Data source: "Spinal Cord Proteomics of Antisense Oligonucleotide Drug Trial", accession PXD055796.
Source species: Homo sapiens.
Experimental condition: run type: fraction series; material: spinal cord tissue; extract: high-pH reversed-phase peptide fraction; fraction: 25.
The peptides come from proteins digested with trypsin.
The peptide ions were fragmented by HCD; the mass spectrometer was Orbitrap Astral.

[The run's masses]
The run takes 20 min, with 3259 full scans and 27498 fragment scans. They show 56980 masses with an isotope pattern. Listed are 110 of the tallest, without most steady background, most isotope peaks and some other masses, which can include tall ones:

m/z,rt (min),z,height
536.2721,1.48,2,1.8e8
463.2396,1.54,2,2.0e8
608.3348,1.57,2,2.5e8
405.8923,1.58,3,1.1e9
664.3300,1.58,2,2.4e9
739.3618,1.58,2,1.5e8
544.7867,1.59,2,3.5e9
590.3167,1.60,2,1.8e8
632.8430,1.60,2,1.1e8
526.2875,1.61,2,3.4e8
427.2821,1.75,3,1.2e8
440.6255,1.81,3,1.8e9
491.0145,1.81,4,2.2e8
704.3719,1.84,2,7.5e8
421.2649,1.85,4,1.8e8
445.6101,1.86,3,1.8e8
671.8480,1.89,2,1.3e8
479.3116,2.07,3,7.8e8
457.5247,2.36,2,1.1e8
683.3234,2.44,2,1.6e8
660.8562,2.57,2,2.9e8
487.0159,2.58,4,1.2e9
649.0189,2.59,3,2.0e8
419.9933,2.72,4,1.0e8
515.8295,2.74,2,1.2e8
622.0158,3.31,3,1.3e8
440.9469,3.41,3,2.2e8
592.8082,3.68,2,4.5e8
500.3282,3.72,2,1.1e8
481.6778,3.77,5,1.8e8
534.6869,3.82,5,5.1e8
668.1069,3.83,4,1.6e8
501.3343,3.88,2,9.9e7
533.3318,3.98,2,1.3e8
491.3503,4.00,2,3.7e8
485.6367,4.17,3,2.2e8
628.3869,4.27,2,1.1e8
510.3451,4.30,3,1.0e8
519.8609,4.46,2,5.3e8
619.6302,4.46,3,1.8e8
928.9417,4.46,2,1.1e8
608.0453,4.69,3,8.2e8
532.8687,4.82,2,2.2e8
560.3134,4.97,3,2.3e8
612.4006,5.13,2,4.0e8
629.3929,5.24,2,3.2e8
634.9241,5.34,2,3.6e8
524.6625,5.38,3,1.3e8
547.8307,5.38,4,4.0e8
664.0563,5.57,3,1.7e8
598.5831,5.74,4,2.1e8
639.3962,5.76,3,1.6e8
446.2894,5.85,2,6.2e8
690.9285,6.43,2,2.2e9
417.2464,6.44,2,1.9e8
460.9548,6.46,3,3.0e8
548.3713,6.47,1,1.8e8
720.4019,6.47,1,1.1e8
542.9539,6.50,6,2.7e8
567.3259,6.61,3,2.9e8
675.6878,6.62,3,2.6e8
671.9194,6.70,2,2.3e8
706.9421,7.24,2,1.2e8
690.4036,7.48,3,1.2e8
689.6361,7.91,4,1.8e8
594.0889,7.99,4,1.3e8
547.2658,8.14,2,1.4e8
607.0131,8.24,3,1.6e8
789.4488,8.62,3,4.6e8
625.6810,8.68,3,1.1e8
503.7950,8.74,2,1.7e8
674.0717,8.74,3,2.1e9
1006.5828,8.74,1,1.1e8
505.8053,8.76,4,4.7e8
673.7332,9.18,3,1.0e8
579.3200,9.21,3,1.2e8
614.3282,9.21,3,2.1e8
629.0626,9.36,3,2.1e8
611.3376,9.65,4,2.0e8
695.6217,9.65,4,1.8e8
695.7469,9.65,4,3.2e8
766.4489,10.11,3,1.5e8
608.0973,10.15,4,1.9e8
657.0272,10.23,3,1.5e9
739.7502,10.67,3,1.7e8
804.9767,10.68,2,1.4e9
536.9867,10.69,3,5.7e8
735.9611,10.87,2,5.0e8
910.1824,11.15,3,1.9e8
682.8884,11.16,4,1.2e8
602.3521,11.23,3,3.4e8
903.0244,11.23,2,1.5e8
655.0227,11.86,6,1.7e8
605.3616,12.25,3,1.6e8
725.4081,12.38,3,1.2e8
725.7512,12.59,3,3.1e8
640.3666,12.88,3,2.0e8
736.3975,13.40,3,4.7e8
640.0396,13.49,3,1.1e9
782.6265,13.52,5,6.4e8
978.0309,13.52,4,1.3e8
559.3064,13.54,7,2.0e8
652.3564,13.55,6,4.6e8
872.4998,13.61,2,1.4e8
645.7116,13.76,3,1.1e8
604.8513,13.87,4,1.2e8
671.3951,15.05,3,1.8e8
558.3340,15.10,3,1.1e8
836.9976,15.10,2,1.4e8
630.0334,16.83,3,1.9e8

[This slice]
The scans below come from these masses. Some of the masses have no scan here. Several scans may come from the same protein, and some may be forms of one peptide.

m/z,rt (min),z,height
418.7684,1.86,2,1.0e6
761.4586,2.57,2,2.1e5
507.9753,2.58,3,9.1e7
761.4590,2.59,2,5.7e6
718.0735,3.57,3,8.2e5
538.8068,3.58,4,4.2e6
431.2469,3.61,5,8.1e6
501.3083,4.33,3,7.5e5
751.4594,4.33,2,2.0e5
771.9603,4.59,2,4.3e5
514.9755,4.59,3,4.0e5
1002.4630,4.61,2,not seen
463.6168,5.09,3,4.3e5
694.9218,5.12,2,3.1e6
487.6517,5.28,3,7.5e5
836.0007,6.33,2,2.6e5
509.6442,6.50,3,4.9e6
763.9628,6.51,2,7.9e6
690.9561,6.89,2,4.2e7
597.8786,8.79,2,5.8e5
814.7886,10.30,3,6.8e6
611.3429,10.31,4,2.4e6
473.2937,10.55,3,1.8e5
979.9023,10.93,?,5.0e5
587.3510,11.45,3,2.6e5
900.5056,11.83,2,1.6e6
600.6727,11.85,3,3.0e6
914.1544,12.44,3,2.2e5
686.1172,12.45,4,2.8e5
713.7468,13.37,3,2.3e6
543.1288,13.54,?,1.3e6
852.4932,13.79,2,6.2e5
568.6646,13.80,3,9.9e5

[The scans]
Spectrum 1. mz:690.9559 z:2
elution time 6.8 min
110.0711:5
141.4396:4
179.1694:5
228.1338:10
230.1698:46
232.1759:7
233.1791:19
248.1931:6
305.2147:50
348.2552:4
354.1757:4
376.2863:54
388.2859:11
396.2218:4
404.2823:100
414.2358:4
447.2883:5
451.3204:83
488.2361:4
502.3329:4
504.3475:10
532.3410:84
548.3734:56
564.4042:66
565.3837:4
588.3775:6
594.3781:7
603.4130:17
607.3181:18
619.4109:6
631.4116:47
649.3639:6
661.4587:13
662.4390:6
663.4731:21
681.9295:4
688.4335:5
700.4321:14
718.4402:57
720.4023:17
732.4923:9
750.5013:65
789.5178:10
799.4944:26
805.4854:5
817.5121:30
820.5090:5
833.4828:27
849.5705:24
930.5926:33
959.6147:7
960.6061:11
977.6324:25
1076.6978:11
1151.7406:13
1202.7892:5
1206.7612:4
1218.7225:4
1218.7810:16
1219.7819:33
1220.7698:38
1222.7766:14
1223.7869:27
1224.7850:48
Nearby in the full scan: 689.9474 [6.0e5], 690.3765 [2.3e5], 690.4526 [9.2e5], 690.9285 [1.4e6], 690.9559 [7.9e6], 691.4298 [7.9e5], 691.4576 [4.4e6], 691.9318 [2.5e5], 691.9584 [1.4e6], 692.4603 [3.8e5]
Leading candidate: [TMTpro]-VQVSVLK[TMTpro] - 99%
Protein: Argininosuccinate synthase (ASS1, P00966)
Assignments:
- 228.1338: internal QV
- 305.2147: cleaved tag
- 376.2863: a1
- 404.2823: b1
- 414.2358: internal QVSV
- 451.3204: y1
- 504.3475: a2
- 532.3410: b2
- 564.4042: y2
- 603.4130: a3
- 631.4116: b3
- 663.4731: y3
- 700.4321: b4-H2O
- 718.4402: b4
- 732.4923: y4-H2O
- 750.5013: y4
- 789.5178: a5
- 799.4944: b5-H2O
- 817.5121: b5
- 849.5705: y5
- 930.5926: b6
- 959.6147: y6-H2O
- 960.6061: y6-NH3
- 977.6324: y6
Looks chimeric with: [TMTpro]-AAC[Carbamidomethyl]LLPK[TMTpro] (2+, m/z 690.93): b2 447.2883, y2 548.3734, b3 607.3181, y3 661.4587, b4 720.4023, b5 833.4828

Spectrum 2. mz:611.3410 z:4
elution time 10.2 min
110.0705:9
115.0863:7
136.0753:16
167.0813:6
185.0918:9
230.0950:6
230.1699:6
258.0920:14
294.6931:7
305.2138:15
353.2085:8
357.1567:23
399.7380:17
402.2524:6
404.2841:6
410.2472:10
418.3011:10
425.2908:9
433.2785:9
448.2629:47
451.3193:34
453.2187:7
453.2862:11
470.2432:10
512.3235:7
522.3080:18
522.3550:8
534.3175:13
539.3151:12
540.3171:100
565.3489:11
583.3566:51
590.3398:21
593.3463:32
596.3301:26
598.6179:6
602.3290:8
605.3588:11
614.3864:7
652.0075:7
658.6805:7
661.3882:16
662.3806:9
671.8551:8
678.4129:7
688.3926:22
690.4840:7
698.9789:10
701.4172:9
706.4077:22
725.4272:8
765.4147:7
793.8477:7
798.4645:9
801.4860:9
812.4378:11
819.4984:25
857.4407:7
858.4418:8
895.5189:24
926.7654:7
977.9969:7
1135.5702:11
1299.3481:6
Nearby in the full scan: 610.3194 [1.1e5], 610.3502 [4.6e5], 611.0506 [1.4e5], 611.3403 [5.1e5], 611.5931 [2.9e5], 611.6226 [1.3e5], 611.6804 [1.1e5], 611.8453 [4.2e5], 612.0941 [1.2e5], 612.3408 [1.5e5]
Leading candidate: [TMTpro]-GATATLPC[Carbamidomethyl]VLGTTPPSYK[TMTpro] - 99%
Protein: Hyaluronan and proteoglycan link protein 2 (HAPLN2, Q9GZV7)
Assignments:
- 136.0753: imm. Y
- 167.0813: internal PS-H2O
- 185.0918: internal PS
- 230.0950: internal PC[Carbamidomethyl]-CO
- 258.0920: internal PC[Carbamidomethyl]
- 305.2138: cleaved tag
- 357.1567: internal PC[Carbamidomethyl]V
- 399.7380: y4++
- 433.2785: b2
- 448.2629: y5++
- 451.3193: y1
- 470.2432: internal LPC[Carbamidomethyl]V
- 534.3175: b3
- 540.3171: y7-H2O++
- 605.3588: b4
- 614.3864: y2
- 678.4129: a5
- 688.3926: b5-H2O
- 701.4172: y3
- 706.4077: b5
- 798.4645: y4
- 801.4860: b6-H2O
- 812.4378: y12++
- 819.4984: b6
- 895.5189: y5

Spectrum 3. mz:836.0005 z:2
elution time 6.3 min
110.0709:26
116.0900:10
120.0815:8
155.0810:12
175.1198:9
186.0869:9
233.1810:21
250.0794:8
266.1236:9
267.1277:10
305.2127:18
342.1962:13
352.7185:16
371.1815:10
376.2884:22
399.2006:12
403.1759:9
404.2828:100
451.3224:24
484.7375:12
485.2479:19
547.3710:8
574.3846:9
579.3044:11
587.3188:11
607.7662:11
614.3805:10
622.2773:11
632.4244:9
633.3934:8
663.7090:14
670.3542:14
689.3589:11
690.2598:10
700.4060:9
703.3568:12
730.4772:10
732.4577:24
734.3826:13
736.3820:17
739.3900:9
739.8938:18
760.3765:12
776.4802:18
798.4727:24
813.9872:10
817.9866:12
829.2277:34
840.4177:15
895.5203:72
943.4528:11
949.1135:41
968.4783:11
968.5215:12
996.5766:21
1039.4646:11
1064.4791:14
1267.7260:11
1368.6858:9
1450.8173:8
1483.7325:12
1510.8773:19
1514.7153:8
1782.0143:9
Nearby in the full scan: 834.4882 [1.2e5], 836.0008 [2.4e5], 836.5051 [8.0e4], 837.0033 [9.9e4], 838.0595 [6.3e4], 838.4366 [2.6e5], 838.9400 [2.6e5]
Against scan 2, this peptide measures about 771.35 Da lighter. The peaks in common include that scan's y1, y2, y4 and y5.
Leading candidate: [TMTpro]-VLGTTPPSYK[TMTpro] - 99%
Protein: Hyaluronan and proteoglycan link protein 2 (HAPLN2, Q9GZV7)
Assignments:
- 305.2127: cleaved tag
- 376.2884: a1
- 404.2828: b1
- 451.3224: y1
- 574.3846: b3
- 614.3805: y2
- 776.4802: b5
- 798.4727: y4
- 895.5203: y5
- 996.5766: y6
- 1267.7260: y9

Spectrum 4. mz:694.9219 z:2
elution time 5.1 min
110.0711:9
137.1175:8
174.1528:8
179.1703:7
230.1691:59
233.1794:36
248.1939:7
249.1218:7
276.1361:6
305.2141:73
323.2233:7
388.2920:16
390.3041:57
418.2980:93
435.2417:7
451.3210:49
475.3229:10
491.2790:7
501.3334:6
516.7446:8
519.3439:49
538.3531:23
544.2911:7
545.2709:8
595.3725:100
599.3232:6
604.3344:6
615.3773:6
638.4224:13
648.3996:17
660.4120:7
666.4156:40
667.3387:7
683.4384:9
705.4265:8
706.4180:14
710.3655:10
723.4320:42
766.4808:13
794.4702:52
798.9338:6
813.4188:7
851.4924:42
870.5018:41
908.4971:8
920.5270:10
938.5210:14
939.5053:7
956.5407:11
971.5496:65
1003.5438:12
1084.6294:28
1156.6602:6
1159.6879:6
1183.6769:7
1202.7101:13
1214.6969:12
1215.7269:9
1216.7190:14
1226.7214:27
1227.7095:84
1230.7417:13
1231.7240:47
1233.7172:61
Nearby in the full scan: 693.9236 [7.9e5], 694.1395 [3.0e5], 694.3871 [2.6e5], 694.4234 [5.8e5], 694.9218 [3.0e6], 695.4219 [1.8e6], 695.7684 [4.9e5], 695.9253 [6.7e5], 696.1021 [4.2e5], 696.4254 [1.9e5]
Leading candidate: [TMTpro]-LTFQGSK[TMTpro] - 99%
Protein: Neuronal cell adhesion molecule (NRCAM, Q92823)
Assignments:
- 249.1218: internal TF
- 276.1361: internal FQ
- 305.2141: cleaved tag
- 390.3041: a1
- 418.2980: b1
- 451.3210: y1
- 501.3334: b2-H2O
- 519.3439: b2
- 538.3531: y2
- 595.3725: y3
- 638.4224: a3
- 648.3996: b3-H2O
- 666.4156: b3
- 705.4265: y4-H2O
- 723.4320: y4
- 766.4808: a4
- 794.4702: b4
- 851.4924: b5
- 870.5018: y5
- 920.5270: b6-H2O
- 938.5210: b6
- 971.5496: y6

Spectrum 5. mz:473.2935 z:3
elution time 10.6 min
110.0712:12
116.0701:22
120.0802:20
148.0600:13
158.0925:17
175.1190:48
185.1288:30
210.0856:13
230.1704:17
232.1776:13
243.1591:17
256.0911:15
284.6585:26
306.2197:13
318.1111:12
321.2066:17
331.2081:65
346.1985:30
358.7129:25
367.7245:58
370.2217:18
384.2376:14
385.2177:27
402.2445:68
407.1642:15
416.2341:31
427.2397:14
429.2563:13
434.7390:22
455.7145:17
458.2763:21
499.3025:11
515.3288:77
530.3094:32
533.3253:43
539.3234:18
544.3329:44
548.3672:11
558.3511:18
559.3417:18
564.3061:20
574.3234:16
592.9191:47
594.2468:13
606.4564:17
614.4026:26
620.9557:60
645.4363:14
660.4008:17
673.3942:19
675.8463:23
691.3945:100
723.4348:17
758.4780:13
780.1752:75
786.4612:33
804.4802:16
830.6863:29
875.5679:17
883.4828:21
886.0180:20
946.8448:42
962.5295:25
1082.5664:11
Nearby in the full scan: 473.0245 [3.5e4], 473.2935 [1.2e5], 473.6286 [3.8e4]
Leading candidate: [TMTpro]-LDASLVIAGVR - 99%
Protein: Hyaluronan and proteoglycan link protein 2 (HAPLN2, Q9GZV7)
Assignments:
- 158.0925: y1-NH3
- 175.1190: y1
- 331.2081: y3
- 384.2376: y4-H2O
- 385.2177: y4-NH3
- 402.2445: y4
- 515.3288: y5
- 533.3253: b2
- 614.4026: y6
- 691.3945: b4
- 786.4612: b5-H2O
- 804.4802: b5

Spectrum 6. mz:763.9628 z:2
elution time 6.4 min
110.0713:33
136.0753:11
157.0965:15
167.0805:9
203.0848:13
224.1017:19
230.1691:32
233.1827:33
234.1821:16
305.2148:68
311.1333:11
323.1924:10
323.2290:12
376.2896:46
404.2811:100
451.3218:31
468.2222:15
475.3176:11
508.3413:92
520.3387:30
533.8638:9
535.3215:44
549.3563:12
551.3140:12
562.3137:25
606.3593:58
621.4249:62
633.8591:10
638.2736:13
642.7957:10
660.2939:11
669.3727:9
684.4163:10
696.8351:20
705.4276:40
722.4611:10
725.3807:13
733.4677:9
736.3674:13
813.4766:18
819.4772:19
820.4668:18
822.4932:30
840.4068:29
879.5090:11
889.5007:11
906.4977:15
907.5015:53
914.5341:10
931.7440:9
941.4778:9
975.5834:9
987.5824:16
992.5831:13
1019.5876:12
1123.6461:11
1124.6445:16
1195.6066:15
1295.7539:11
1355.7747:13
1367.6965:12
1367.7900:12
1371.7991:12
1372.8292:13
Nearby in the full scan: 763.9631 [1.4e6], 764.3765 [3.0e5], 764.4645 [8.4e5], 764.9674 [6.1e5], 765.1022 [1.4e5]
Leading candidate: [TMTpro]-VMAVNSIGK[TMTpro] - 99%
Protein: Neuronal cell adhesion molecule (NRCAM, Q92823)
Assignments:
- 203.0848: internal MA
- 305.2148: cleaved tag
- 376.2896: a1
- 404.2811: b1
- 451.3218: y1
- 508.3413: y2
- 535.3215: b2
- 606.3593: b3
- 621.4249: y3
- 705.4276: b4
- 819.4772: b5
- 822.4932: y5
- 906.4977: b6
- 975.5834: y7-NH3
- 1019.5876: b7
- 1123.6461: y8

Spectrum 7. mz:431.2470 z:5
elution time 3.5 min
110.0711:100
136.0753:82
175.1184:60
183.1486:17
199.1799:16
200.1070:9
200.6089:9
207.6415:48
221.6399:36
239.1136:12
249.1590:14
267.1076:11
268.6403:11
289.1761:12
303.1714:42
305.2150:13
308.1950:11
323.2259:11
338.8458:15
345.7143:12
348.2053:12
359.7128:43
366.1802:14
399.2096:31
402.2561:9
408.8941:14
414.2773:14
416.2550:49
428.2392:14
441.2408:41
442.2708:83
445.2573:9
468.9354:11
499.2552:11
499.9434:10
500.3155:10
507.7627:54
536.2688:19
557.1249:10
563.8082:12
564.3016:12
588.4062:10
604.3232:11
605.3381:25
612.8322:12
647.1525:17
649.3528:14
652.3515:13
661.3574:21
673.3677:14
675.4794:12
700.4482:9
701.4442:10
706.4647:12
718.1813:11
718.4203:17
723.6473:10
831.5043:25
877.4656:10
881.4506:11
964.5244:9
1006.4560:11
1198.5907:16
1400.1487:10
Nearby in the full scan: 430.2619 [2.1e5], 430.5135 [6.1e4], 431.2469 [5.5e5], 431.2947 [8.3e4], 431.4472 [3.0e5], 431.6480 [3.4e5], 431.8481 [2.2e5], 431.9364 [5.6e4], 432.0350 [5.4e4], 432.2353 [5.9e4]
Leading candidate: [TMTpro]-HYLLPPIHEVIHSHR - 99%
Protein: Hyaluronan and proteoglycan link protein 2 (HAPLN2, Q9GZV7)
Assignments:
- 110.0711: imm. H
- 136.0753: imm. Y
- 175.1184: y1
- 200.1070: y3++
- 221.6399: b1++
- 239.1136: internal HE-CO
- 267.1076: internal HE
- 268.6403: y4++
- 303.1714: b2++
- 305.2150: cleaved tag
- 308.1950: internal LPP
- 338.8458: y8+++
- 348.2053: internal PIH
- 359.7128: b3++
- 399.2096: y3
- 408.8941: y10+++
- 414.2773: a1
- 416.2550: b4++
- 441.2408: y11+++
- 442.2708: b1
- 445.2573: internal PPIH
- 468.9354: b9+++
- 499.2552: y8-NH3++
- 507.7627: y8++
- 536.2688: y4
- 564.3016: y9++
- 604.3232: y10-NH3++
- 605.3381: b2
- 612.8322: y10++
- 649.3528: y5
- 652.3515: y11-H2O++
- 661.3574: y11++
- 673.3677: internal PPIHEV
- 718.4203: b3
- 831.5043: b4
- 877.4656: y7

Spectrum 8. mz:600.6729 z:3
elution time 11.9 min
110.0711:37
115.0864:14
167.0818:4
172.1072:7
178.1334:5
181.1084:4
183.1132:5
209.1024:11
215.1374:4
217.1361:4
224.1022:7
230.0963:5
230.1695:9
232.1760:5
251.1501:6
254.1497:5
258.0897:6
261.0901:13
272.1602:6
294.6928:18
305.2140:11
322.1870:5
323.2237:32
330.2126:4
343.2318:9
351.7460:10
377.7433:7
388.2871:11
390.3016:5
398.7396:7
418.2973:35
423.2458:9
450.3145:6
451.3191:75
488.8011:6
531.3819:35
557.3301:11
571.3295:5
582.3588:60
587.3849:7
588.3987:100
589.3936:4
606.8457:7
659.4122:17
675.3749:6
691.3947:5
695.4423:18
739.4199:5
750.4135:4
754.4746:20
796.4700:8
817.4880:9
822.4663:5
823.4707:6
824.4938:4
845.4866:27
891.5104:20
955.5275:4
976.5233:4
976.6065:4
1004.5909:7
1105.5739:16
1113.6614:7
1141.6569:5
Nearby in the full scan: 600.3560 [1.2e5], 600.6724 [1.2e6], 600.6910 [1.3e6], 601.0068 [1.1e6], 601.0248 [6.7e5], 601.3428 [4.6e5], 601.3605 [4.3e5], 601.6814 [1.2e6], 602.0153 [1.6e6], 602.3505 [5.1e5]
Leading candidate: [TMTpro]-LLGPC[Carbamidomethyl]MEIMK[TMTpro] - 99%
Protein: cAMP-dependent protein kinase type II-beta regulatory subunit (PRKAR2B, P31323)
Assignments:
- 230.0963: internal PC[Carbamidomethyl]-CO
- 258.0897: internal PC[Carbamidomethyl]
- 261.0901: internal ME
- 305.2140: cleaved tag
- 390.3016: a1
- 418.2973: b1
- 451.3191: y1
- 531.3819: b2
- 582.3588: y2
- 588.3987: b3
- 695.4423: y3
- 817.4880: a5
- 824.4938: y4
- 845.4866: b5
- 955.5275: y5
- 976.5233: b6
- 1105.5739: b7

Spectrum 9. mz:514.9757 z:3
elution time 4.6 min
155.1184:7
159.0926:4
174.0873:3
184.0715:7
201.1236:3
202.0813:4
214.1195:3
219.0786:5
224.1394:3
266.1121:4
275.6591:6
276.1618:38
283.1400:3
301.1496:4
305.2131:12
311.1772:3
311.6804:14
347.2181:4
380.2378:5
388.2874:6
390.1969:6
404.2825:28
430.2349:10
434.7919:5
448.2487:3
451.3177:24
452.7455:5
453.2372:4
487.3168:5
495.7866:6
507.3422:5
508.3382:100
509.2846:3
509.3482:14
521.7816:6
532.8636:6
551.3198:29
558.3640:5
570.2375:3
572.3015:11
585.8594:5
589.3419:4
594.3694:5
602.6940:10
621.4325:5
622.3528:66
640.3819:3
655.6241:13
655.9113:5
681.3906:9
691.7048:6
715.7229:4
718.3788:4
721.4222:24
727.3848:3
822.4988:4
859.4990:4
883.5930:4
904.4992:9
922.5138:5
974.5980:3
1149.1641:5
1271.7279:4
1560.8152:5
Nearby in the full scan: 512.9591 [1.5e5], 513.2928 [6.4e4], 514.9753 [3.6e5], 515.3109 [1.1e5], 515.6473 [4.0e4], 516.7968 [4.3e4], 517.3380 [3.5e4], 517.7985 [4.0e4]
Compared with scan 6, the neutral mass is about 15.99 Da heavier. Recurring here: that scan's b1, y1, y2, y3 and y5. Shifted by that mass: that scan's b2 to 551.3198, b3 to 622.3528, b4 to 721.4222.
Leading candidate: [TMTpro]-VM[Oxidation]AVNSIGK[TMTpro] - 99%
Protein: Neuronal cell adhesion molecule (NRCAM, Q92823)
Assignments:
- 174.0873: internal NS-CO
- 184.0715: internal NS-H2O
- 201.1236: internal SI
- 202.0813: internal NS
- 214.1195: internal VN
- 219.0786: internal M[Oxidation]A
- 283.1400: internal VNS-H2O
- 301.1496: internal VNS
- 305.2131: cleaved tag
- 404.2825: b1
- 451.3177: y1
- 487.3168: b2-CH4SO
- 508.3382: y2
- 551.3198: b2
- 594.3694: a3
- 621.4325: y3
- 622.3528: b3
- 721.4222: b4
- 822.4988: y5
- 904.4992: b6-H2O
- 922.5138: b6
- 974.5980: y7-H2O

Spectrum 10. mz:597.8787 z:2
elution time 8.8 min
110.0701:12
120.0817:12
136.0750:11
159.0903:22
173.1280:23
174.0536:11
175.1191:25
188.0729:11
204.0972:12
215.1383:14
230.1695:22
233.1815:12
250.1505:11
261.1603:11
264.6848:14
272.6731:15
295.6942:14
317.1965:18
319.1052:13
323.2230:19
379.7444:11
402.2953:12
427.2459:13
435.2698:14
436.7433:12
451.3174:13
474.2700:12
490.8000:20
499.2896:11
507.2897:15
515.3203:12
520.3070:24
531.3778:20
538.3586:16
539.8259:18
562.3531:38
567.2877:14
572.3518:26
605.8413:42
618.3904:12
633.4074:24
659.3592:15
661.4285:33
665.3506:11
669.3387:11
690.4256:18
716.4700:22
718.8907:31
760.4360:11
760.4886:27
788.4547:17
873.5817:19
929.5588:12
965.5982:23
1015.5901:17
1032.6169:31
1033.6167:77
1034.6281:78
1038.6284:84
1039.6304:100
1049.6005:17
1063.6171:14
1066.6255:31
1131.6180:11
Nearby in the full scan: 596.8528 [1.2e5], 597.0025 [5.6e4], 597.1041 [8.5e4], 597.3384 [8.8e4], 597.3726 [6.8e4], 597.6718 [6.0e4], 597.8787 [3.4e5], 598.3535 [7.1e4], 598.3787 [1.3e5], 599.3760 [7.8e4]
Leading candidate: [TMTpro]-VTGVVLFR - 98%
Protein: Extracellular superoxide dismutase [Cu-Zn] (SOD3, P08294)
Assignments:
- 120.0817: imm. F
- 175.1191: y1
- 435.2698: y3
- 562.3531: b3
- 633.4074: y5
- 661.4285: b4
- 690.4256: y6
- 760.4886: b5
- 873.5817: b6

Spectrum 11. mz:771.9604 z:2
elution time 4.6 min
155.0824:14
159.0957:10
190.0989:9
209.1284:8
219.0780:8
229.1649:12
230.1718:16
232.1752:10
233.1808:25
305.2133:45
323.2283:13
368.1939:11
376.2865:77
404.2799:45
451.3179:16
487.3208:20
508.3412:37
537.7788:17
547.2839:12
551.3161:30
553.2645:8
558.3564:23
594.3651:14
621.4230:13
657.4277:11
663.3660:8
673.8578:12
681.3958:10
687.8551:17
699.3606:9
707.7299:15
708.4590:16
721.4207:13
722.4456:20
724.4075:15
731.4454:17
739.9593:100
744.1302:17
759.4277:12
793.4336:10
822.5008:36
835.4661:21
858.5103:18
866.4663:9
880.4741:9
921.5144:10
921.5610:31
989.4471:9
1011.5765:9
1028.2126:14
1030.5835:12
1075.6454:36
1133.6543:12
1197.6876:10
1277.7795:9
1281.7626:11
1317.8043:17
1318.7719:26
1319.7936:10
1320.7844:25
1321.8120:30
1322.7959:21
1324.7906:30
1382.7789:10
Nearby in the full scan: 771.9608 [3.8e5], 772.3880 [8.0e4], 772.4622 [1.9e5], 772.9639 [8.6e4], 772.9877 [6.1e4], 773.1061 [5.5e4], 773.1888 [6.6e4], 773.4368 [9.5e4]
The same neutral mass as scan 9, at another charge and at about the same time. Shared peaks include scan 9's b1, b2, b4, y1, y2, y3 and y5.
Leading candidate: [TMTpro]-VM[Oxidation]AVNSIGK[TMTpro] - 99%
Protein: Neuronal cell adhesion molecule (NRCAM, Q92823)
Assignments:
- 305.2133: cleaved tag
- 376.2865: a1
- 404.2799: b1
- 451.3179: y1
- 487.3208: b2-CH4SO
- 508.3412: y2
- 551.3161: b2
- 558.3564: b3-CH4SO
- 594.3651: a3
- 621.4230: y3
- 657.4277: b4-CH4SO
- 708.4590: y4
- 721.4207: b4
- 739.9593: precursor-CH4SO++
- 822.5008: y5
- 835.4661: b5
- 921.5610: y6
- 1075.6454: y8-CH4SO

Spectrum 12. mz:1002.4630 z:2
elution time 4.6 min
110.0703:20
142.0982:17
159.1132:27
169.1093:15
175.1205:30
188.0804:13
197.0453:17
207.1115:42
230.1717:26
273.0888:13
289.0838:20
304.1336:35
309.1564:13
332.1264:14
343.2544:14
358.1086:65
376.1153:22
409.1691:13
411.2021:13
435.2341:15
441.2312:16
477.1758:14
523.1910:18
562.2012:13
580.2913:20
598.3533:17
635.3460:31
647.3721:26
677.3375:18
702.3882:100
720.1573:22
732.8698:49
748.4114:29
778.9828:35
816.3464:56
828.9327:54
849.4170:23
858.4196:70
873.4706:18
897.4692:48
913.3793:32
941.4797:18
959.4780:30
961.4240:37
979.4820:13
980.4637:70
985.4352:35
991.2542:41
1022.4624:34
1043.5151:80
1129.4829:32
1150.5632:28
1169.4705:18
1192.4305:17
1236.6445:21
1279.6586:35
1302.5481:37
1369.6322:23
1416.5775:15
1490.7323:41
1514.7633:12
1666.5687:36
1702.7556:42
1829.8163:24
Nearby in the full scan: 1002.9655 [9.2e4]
Leading candidate: [Acetyl]-MDSFGQPRPEDNQSVVR - 99%
Protein: Islet cell autoantigen 1-like protein (ICA1L, Q8NDH6)
Assignments:
- 175.1205: y1
- 289.0838: b2
- 358.1086: b3-H2O
- 376.1153: b3
- 523.1910: b4
- 562.2012: b5-H2O
- 702.3882: y6
- 732.8698: y13-NH3++
- 816.3464: b14++
- 849.4170: y15-H2O++
- 858.4196: y15++
- 961.4240: b8
- 1043.5151: y9
- 1279.6586: y11-NH3
- 1302.5481: b11
- 1416.5775: b12
- 1829.8163: b16

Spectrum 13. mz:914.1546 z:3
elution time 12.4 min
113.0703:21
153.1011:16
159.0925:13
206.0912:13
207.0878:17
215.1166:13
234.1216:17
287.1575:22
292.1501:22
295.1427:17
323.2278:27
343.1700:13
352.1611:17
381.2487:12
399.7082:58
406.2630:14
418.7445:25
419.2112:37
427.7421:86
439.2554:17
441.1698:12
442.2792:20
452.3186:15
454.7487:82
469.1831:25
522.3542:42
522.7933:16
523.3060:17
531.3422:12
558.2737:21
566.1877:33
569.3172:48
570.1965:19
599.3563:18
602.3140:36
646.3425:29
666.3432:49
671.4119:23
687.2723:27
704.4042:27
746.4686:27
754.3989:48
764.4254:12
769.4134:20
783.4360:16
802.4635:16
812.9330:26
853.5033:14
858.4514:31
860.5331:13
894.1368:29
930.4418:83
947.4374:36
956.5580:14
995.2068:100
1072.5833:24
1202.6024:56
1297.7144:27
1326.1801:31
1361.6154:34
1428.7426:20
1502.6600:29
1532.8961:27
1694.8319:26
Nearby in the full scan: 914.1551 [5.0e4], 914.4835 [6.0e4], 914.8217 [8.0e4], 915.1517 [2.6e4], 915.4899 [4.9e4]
Leading candidate: [TMTpro]-LNHNAAFMQIPMGLEGNFK[TMTpro] - 90%
Protein: Elongation factor G, mitochondrial (GFM1, Q96RP9)
Assignments:
- 427.7421: b5++
- 454.7487: b6-NH3++
- 602.3140: b8++
- 666.3432: b9++
- 769.4134: y11++
- 783.4360: b4
- 1072.5833: b7

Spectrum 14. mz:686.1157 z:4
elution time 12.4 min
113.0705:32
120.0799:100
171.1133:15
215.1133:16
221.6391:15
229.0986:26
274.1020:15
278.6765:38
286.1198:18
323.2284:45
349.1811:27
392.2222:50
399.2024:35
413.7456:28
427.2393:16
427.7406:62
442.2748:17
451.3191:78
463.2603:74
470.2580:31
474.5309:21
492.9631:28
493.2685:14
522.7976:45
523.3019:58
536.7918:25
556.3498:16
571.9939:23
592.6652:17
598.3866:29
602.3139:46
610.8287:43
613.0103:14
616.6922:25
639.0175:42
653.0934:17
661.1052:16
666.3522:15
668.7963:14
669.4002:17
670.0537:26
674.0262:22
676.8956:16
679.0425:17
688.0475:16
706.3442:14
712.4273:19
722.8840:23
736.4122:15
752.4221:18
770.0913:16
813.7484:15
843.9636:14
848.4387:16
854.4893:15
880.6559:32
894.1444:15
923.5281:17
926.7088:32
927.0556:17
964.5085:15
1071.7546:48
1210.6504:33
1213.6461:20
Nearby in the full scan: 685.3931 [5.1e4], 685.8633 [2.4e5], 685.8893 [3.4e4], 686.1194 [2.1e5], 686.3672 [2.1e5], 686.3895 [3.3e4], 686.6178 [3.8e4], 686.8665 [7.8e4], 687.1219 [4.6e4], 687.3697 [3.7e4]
Leading candidate: [TMTpro]-LNHNAAFMQIPMGLEGNFK[TMTpro] with an M+1 precursor - 95%
Protein: Elongation factor G, mitochondrial (GFM1, Q96RP9)
Assignments:
- 120.0799: imm. F
- 286.1198: internal PMG
- 392.2222: b4++
- 399.2024: internal IPMG
- 427.7406: b5++
- 451.3191: y1
- 463.2603: b6++
- 536.7918: b7++
- 598.3866: y2
- 602.3139: b8++
- 666.3522: b9++
- 669.4002: b3
- 712.4273: y3
- 722.8840: b10++
- 752.4221: y4-NH3
- 854.4893: b5

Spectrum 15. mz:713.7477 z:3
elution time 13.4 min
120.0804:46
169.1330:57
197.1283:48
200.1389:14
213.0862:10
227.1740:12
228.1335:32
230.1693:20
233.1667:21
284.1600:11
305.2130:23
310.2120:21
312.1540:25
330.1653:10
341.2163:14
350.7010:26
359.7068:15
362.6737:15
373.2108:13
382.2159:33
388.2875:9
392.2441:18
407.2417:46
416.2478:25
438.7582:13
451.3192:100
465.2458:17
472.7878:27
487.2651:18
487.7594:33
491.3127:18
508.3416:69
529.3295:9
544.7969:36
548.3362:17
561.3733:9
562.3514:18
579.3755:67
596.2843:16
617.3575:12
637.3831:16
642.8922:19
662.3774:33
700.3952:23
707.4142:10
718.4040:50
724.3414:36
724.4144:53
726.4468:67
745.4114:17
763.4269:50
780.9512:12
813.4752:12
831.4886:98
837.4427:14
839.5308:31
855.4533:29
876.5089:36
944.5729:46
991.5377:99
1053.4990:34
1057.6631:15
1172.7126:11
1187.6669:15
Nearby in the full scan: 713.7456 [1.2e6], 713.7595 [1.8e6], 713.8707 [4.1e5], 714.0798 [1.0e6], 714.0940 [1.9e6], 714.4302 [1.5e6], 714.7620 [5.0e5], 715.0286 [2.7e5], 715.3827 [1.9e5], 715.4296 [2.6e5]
Leading candidate: [TMTpro]-PGTGTLIINIMSEGK[TMTpro] - 99%
Protein: Neuronal cell adhesion molecule (NRCAM, Q92823)
Assignments:
- 305.2130: cleaved tag
- 341.2163: internal IIN
- 373.2108: internal TGTL
- 451.3192: y1
- 491.3127: y2-NH3
- 508.3416: y2
- 617.3575: b4
- 637.3831: y3
- 700.3952: b5-H2O
- 718.4040: b5
- 724.4144: y4
- 813.4752: b6-H2O
- 831.4886: b6
- 837.4427: y5-H2O
- 855.4533: y5
- 944.5729: b7
- 1057.6631: b8

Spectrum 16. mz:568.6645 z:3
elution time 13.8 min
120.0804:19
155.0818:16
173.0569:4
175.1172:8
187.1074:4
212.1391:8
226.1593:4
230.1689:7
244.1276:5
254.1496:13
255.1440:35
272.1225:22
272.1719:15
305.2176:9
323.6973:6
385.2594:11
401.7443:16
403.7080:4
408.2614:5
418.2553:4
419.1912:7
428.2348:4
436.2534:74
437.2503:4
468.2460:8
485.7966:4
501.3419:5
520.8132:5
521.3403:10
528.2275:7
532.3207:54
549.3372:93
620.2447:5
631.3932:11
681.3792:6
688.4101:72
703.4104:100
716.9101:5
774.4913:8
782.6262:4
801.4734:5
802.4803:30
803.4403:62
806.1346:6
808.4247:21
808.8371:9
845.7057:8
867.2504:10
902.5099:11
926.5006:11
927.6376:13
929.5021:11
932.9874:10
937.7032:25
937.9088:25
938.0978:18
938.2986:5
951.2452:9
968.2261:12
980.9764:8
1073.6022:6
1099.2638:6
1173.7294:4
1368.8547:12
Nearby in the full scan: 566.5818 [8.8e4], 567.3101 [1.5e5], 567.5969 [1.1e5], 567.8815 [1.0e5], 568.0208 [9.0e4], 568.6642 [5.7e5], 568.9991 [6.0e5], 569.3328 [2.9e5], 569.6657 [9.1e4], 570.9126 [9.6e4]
Leading candidate: [TMTpro]-MIPGVVDGVFLPR - 99%
Protein: Cocaine esterase (CES2, O00748)
Assignments:
- 120.0804: imm. F
- 155.0818: internal PG
- 173.0569: internal DG
- 175.1172: y1
- 254.1496: internal PGV
- 255.1440: y2-NH3
- 272.1225: internal VDG
- 272.1719: y2
- 385.2594: y3
- 408.2614: a1
- 419.1912: internal DGVF
- 436.2534: b1
- 468.2460: internal PGVVD
- 521.3403: a2
- 532.3207: y4
- 549.3372: b2
- 631.3932: y5
- 688.4101: y6
- 703.4104: b4
- 802.4803: b5
- 803.4403: y7
- 902.5099: y8
- 1073.6022: b8

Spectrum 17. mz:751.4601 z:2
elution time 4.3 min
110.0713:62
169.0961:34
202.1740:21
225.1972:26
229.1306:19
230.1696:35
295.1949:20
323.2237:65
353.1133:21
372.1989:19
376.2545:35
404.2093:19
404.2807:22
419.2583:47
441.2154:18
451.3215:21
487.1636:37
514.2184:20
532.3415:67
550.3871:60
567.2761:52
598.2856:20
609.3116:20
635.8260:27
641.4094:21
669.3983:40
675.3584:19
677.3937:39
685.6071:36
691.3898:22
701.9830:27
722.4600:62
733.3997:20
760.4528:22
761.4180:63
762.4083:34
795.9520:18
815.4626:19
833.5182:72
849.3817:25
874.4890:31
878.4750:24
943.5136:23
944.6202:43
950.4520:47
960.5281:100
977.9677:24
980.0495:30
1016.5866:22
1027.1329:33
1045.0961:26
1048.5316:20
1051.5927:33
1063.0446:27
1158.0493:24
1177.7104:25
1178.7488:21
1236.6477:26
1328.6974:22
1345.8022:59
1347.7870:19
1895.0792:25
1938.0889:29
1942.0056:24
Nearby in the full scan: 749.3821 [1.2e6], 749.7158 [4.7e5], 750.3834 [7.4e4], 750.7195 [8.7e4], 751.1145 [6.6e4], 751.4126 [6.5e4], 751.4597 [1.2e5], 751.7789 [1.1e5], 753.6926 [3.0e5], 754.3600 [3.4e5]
Leading candidate: [TMTpro]-NIHPWVK[TMTpro] - 98%
Protein: Carbamoyl-phosphate synthase [ammonia], mitochondrial (CPS1, P31327)
Assignments:
- 110.0713: imm. H
- 419.2583: b1
- 451.3215: y1
- 532.3415: b2
- 550.3871: y2
- 641.4094: a3
- 669.3983: b3
- 833.5182: y4
- 1051.5927: b6

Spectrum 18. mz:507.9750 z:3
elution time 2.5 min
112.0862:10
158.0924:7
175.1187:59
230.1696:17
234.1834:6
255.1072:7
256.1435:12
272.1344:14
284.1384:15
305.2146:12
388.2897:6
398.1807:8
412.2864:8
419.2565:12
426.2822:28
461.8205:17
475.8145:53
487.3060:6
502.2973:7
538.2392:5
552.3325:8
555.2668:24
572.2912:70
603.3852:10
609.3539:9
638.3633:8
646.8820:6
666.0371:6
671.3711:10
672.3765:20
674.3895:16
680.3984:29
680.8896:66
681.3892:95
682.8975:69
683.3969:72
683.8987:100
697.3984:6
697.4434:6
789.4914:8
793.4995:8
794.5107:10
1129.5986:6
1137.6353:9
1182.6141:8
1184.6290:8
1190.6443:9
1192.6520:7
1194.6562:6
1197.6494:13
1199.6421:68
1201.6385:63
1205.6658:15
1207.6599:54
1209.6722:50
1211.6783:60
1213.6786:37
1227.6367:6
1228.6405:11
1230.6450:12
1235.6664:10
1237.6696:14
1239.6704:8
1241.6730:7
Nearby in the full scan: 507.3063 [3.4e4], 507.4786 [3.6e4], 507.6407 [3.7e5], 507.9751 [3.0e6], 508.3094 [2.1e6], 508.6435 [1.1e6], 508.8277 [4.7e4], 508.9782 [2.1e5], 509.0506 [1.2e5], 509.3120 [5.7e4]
Leading candidate: [TMTpro]-NK[TMTpro]VPWNR - 85% or none of these - 15%
Protein: Mitogen-activated protein kinase 1 (MAPK1, P28482)
Assignments:
- 112.0862: imm. R-NH3
- 158.0924: y1-NH3
- 175.1187: y1
- 272.1344: y2-NH3
- 305.2146: cleaved tag
- 398.1807: internal PWN
- 419.2565: b1
- 426.2822: b2++
- 475.8145: b3++
- 502.2973: precursor-NH3+++
- 552.3325: y6++
- 555.2668: y4-NH3
- 572.2912: y4

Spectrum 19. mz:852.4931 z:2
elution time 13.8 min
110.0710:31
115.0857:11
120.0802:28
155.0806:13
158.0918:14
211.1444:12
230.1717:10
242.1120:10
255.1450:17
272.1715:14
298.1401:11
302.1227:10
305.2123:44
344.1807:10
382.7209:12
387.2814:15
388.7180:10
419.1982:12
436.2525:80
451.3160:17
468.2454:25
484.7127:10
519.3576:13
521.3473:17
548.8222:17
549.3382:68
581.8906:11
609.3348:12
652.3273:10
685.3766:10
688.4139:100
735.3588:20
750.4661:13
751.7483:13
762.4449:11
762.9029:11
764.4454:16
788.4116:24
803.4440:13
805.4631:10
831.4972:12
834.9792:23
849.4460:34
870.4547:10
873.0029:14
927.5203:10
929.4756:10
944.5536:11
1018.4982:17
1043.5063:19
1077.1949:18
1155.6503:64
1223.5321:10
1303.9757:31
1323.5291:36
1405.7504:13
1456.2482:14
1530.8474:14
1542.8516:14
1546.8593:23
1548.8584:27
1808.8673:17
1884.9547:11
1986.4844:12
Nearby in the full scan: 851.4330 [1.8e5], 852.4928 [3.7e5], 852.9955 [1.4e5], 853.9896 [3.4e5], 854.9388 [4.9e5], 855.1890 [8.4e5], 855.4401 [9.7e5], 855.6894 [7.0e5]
Same neutral mass as scan 16, at another charge and at about the same time. Shared peaks include scan 16's b1, b2, y2, y6 and y7.
Leading candidate: [TMTpro]-MIPGVVDGVFLPR - 90%
Protein: Cocaine esterase (CES2, O00748)
Assignments:
- 120.0802: imm. F
- 158.0918: y1-NH3
- 255.1450: y2-NH3
- 272.1715: y2
- 305.2123: cleaved tag
- 436.2525: b1
- 468.2454: internal PGVVD
- 521.3473: a2
- 549.3382: b2
- 688.4139: y6
- 803.4440: y7
- 1155.6503: y11

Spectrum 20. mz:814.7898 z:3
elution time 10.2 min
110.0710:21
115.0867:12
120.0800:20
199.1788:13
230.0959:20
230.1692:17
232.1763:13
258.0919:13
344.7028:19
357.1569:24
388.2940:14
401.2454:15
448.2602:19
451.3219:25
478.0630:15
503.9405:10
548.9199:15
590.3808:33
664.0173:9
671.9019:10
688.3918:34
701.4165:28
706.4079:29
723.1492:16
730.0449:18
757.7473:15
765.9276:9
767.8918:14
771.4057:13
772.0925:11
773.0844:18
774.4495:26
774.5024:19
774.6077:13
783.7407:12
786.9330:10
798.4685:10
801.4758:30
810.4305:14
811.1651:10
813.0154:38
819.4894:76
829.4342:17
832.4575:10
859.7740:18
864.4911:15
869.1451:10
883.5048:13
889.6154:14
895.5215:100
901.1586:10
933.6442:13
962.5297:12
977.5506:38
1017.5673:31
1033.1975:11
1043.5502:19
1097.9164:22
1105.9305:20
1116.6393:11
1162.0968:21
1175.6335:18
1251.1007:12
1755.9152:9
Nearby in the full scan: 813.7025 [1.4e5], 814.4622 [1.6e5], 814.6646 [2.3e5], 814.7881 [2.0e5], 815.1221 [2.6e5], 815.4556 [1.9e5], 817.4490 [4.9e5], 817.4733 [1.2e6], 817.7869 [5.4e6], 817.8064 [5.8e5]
The same neutral mass as scan 2, at another charge and at about the same time. Shared peaks include that scan's b5, b6, y1, y3, y4, y5 and y5++.
Leading candidate: [TMTpro]-GATATLPC[Carbamidomethyl]VLGTTPPSYK[TMTpro] - 90%
Protein: Hyaluronan and proteoglycan link protein 2 (HAPLN2, Q9GZV7)
Assignments:
- 357.1569: internal PC[Carbamidomethyl]V
- 448.2602: y5++
- 451.3219: y1
- 688.3918: b5-H2O
- 701.4165: y3
- 706.4079: b5
- 798.4685: y4
- 801.4758: b6-H2O
- 819.4894: b6
- 895.5215: y5
- 1175.6335: b9

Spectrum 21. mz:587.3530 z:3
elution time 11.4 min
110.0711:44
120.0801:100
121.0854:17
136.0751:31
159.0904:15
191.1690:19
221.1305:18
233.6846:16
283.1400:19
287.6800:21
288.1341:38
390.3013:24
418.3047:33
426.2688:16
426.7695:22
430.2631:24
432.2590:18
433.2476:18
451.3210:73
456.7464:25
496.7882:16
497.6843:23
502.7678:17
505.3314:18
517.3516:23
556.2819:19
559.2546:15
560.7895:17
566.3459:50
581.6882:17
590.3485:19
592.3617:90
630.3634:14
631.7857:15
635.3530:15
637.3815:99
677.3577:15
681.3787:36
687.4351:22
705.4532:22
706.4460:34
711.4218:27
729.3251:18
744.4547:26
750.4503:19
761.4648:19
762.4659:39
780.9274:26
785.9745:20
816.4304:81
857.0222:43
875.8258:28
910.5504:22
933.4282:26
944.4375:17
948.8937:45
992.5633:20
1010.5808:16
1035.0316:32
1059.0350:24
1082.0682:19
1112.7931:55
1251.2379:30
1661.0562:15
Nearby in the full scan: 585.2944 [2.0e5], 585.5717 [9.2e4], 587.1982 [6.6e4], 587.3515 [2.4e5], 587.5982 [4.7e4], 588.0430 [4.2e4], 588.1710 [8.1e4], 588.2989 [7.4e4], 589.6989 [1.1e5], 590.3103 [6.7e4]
Leading candidate: [TMTpro]-ISSIGFTLADK[TMTpro] - 99%
Protein: Complex I intermediate-associated protein 30, mitochondrial (NDUFAF1, Q9Y375)
Assignments:
- 120.0801: imm. F
- 390.3013: a1
- 418.3047: b1
- 426.2688: y5++
- 433.2476: internal FTLA
- 451.3210: y1
- 505.3314: b2
- 566.3459: y2
- 581.6882: precursor-NH3+++
- 592.3617: b3
- 637.3815: y3
- 687.4351: b4-H2O
- 705.4532: b4
- 744.4547: b5-H2O
- 762.4659: b5
- 992.5633: b7-H2O
- 1010.5808: b7

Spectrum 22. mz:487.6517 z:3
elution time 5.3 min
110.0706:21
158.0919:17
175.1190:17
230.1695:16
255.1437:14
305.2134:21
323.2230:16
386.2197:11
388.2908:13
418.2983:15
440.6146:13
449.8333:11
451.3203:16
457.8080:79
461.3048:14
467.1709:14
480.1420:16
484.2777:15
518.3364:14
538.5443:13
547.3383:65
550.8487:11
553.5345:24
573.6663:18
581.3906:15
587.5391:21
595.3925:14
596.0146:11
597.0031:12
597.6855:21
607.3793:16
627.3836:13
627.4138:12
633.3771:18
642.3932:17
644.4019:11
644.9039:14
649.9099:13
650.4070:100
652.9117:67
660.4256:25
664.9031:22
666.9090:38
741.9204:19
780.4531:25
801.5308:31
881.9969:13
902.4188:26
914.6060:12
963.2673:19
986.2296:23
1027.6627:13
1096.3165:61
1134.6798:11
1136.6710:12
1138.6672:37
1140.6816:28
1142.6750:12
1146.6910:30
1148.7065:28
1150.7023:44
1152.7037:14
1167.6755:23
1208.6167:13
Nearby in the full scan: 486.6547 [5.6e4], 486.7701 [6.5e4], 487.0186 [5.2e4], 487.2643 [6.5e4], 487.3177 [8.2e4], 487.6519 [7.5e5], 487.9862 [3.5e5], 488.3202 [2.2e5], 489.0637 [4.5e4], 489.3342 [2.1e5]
Leading candidate: [TMTpro]-LEIPK[TMTpro]PR - 95%
Protein: AN1-type zinc finger protein 1 (ZFAND1, Q8TCF1)
Assignments:
- 158.0919: y1-NH3
- 175.1190: y1
- 255.1437: y2-NH3
- 305.2134: cleaved tag
- 418.2983: b1
- 457.8080: y5++
- 547.3383: b2
- 595.3925: b5++
- 627.4138: internal PK[TMTpro]P
- 660.4256: b3
- 801.5308: y4
- 914.6060: y5

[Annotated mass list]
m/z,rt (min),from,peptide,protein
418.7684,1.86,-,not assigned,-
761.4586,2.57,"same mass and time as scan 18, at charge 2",[TMTpro]-NK[TMTpro]VPWNR,MAPK1
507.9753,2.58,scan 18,[TMTpro]-NK[TMTpro]VPWNR,MAPK1
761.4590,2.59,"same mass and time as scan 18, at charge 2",[TMTpro]-NK[TMTpro]VPWNR,MAPK1
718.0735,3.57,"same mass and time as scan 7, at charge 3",[TMTpro]-HYLLPPIHEVIHSHR,HAPLN2
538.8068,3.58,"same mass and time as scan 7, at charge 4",[TMTpro]-HYLLPPIHEVIHSHR,HAPLN2
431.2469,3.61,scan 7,[TMTpro]-HYLLPPIHEVIHSHR,HAPLN2
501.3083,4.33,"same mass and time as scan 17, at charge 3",[TMTpro]-NIHPWVK[TMTpro],CPS1
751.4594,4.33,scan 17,[TMTpro]-NIHPWVK[TMTpro],CPS1
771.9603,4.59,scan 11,[TMTpro]-VM[Oxidation]AVNSIGK[TMTpro],NRCAM
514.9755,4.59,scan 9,[TMTpro]-VM[Oxidation]AVNSIGK[TMTpro],NRCAM
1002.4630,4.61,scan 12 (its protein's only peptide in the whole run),[Acetyl]-MDSFGQPRPEDNQSVVR,ICA1L (rests on one peptide)
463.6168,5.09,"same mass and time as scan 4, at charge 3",[TMTpro]-LTFQGSK[TMTpro],NRCAM
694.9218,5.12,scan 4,[TMTpro]-LTFQGSK[TMTpro],NRCAM
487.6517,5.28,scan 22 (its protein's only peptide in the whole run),[TMTpro]-LEIPK[TMTpro]PR,ZFAND1 (rests on one peptide)
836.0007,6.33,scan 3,[TMTpro]-VLGTTPPSYK[TMTpro],HAPLN2
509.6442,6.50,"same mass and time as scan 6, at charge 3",[TMTpro]-VMAVNSIGK[TMTpro],NRCAM
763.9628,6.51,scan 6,[TMTpro]-VMAVNSIGK[TMTpro],NRCAM
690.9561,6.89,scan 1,[TMTpro]-VQVSVLK[TMTpro],ASS1
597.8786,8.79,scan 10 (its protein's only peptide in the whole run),[TMTpro]-VTGVVLFR,SOD3 (rests on one peptide)
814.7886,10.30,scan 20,[TMTpro]-GATATLPC[Carbamidomethyl]VLGTTPPSYK[TMTpro],HAPLN2
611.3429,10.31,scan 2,[TMTpro]-GATATLPC[Carbamidomethyl]VLGTTPPSYK[TMTpro],HAPLN2
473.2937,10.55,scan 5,[TMTpro]-LDASLVIAGVR,HAPLN2
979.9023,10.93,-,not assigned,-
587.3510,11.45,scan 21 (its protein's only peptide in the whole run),[TMTpro]-ISSIGFTLADK[TMTpro],NDUFAF1 (rests on one peptide)
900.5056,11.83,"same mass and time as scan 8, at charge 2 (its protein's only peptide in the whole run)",[TMTpro]-LLGPC[Carbamidomethyl]MEIMK[TMTpro],PRKAR2B (rests on one peptide)
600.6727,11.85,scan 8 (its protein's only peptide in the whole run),[TMTpro]-LLGPC[Carbamidomethyl]MEIMK[TMTpro],PRKAR2B (rests on one peptide)
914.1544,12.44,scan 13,[TMTpro]-LNHNAAFMQIPMGLEGNFK[TMTpro],GFM1
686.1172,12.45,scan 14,[TMTpro]-LNHNAAFMQIPMGLEGNFK[TMTpro] with an M+1 precursor,GFM1
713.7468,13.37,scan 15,[TMTpro]-PGTGTLIINIMSEGK[TMTpro],NRCAM
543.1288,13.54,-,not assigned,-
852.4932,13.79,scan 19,[TMTpro]-MIPGVVDGVFLPR,CES2
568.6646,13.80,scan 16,[TMTpro]-MIPGVVDGVFLPR,CES2

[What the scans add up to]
- Scans 2, 3, 5, 7 and 20: 4 peptides of Hyaluronan and proteoglycan link protein 2 (HAPLN2, Q9GZV7). These scans cover residues 35-67 and 109-119 of its 340 residues.
- Scans 4, 6, 9, 11 and 15: 3 peptides of Neuronal cell adhesion molecule (NRCAM, Q92823). These scans cover residues 99-113, 721-729 and 904-910 of its 1304 residues.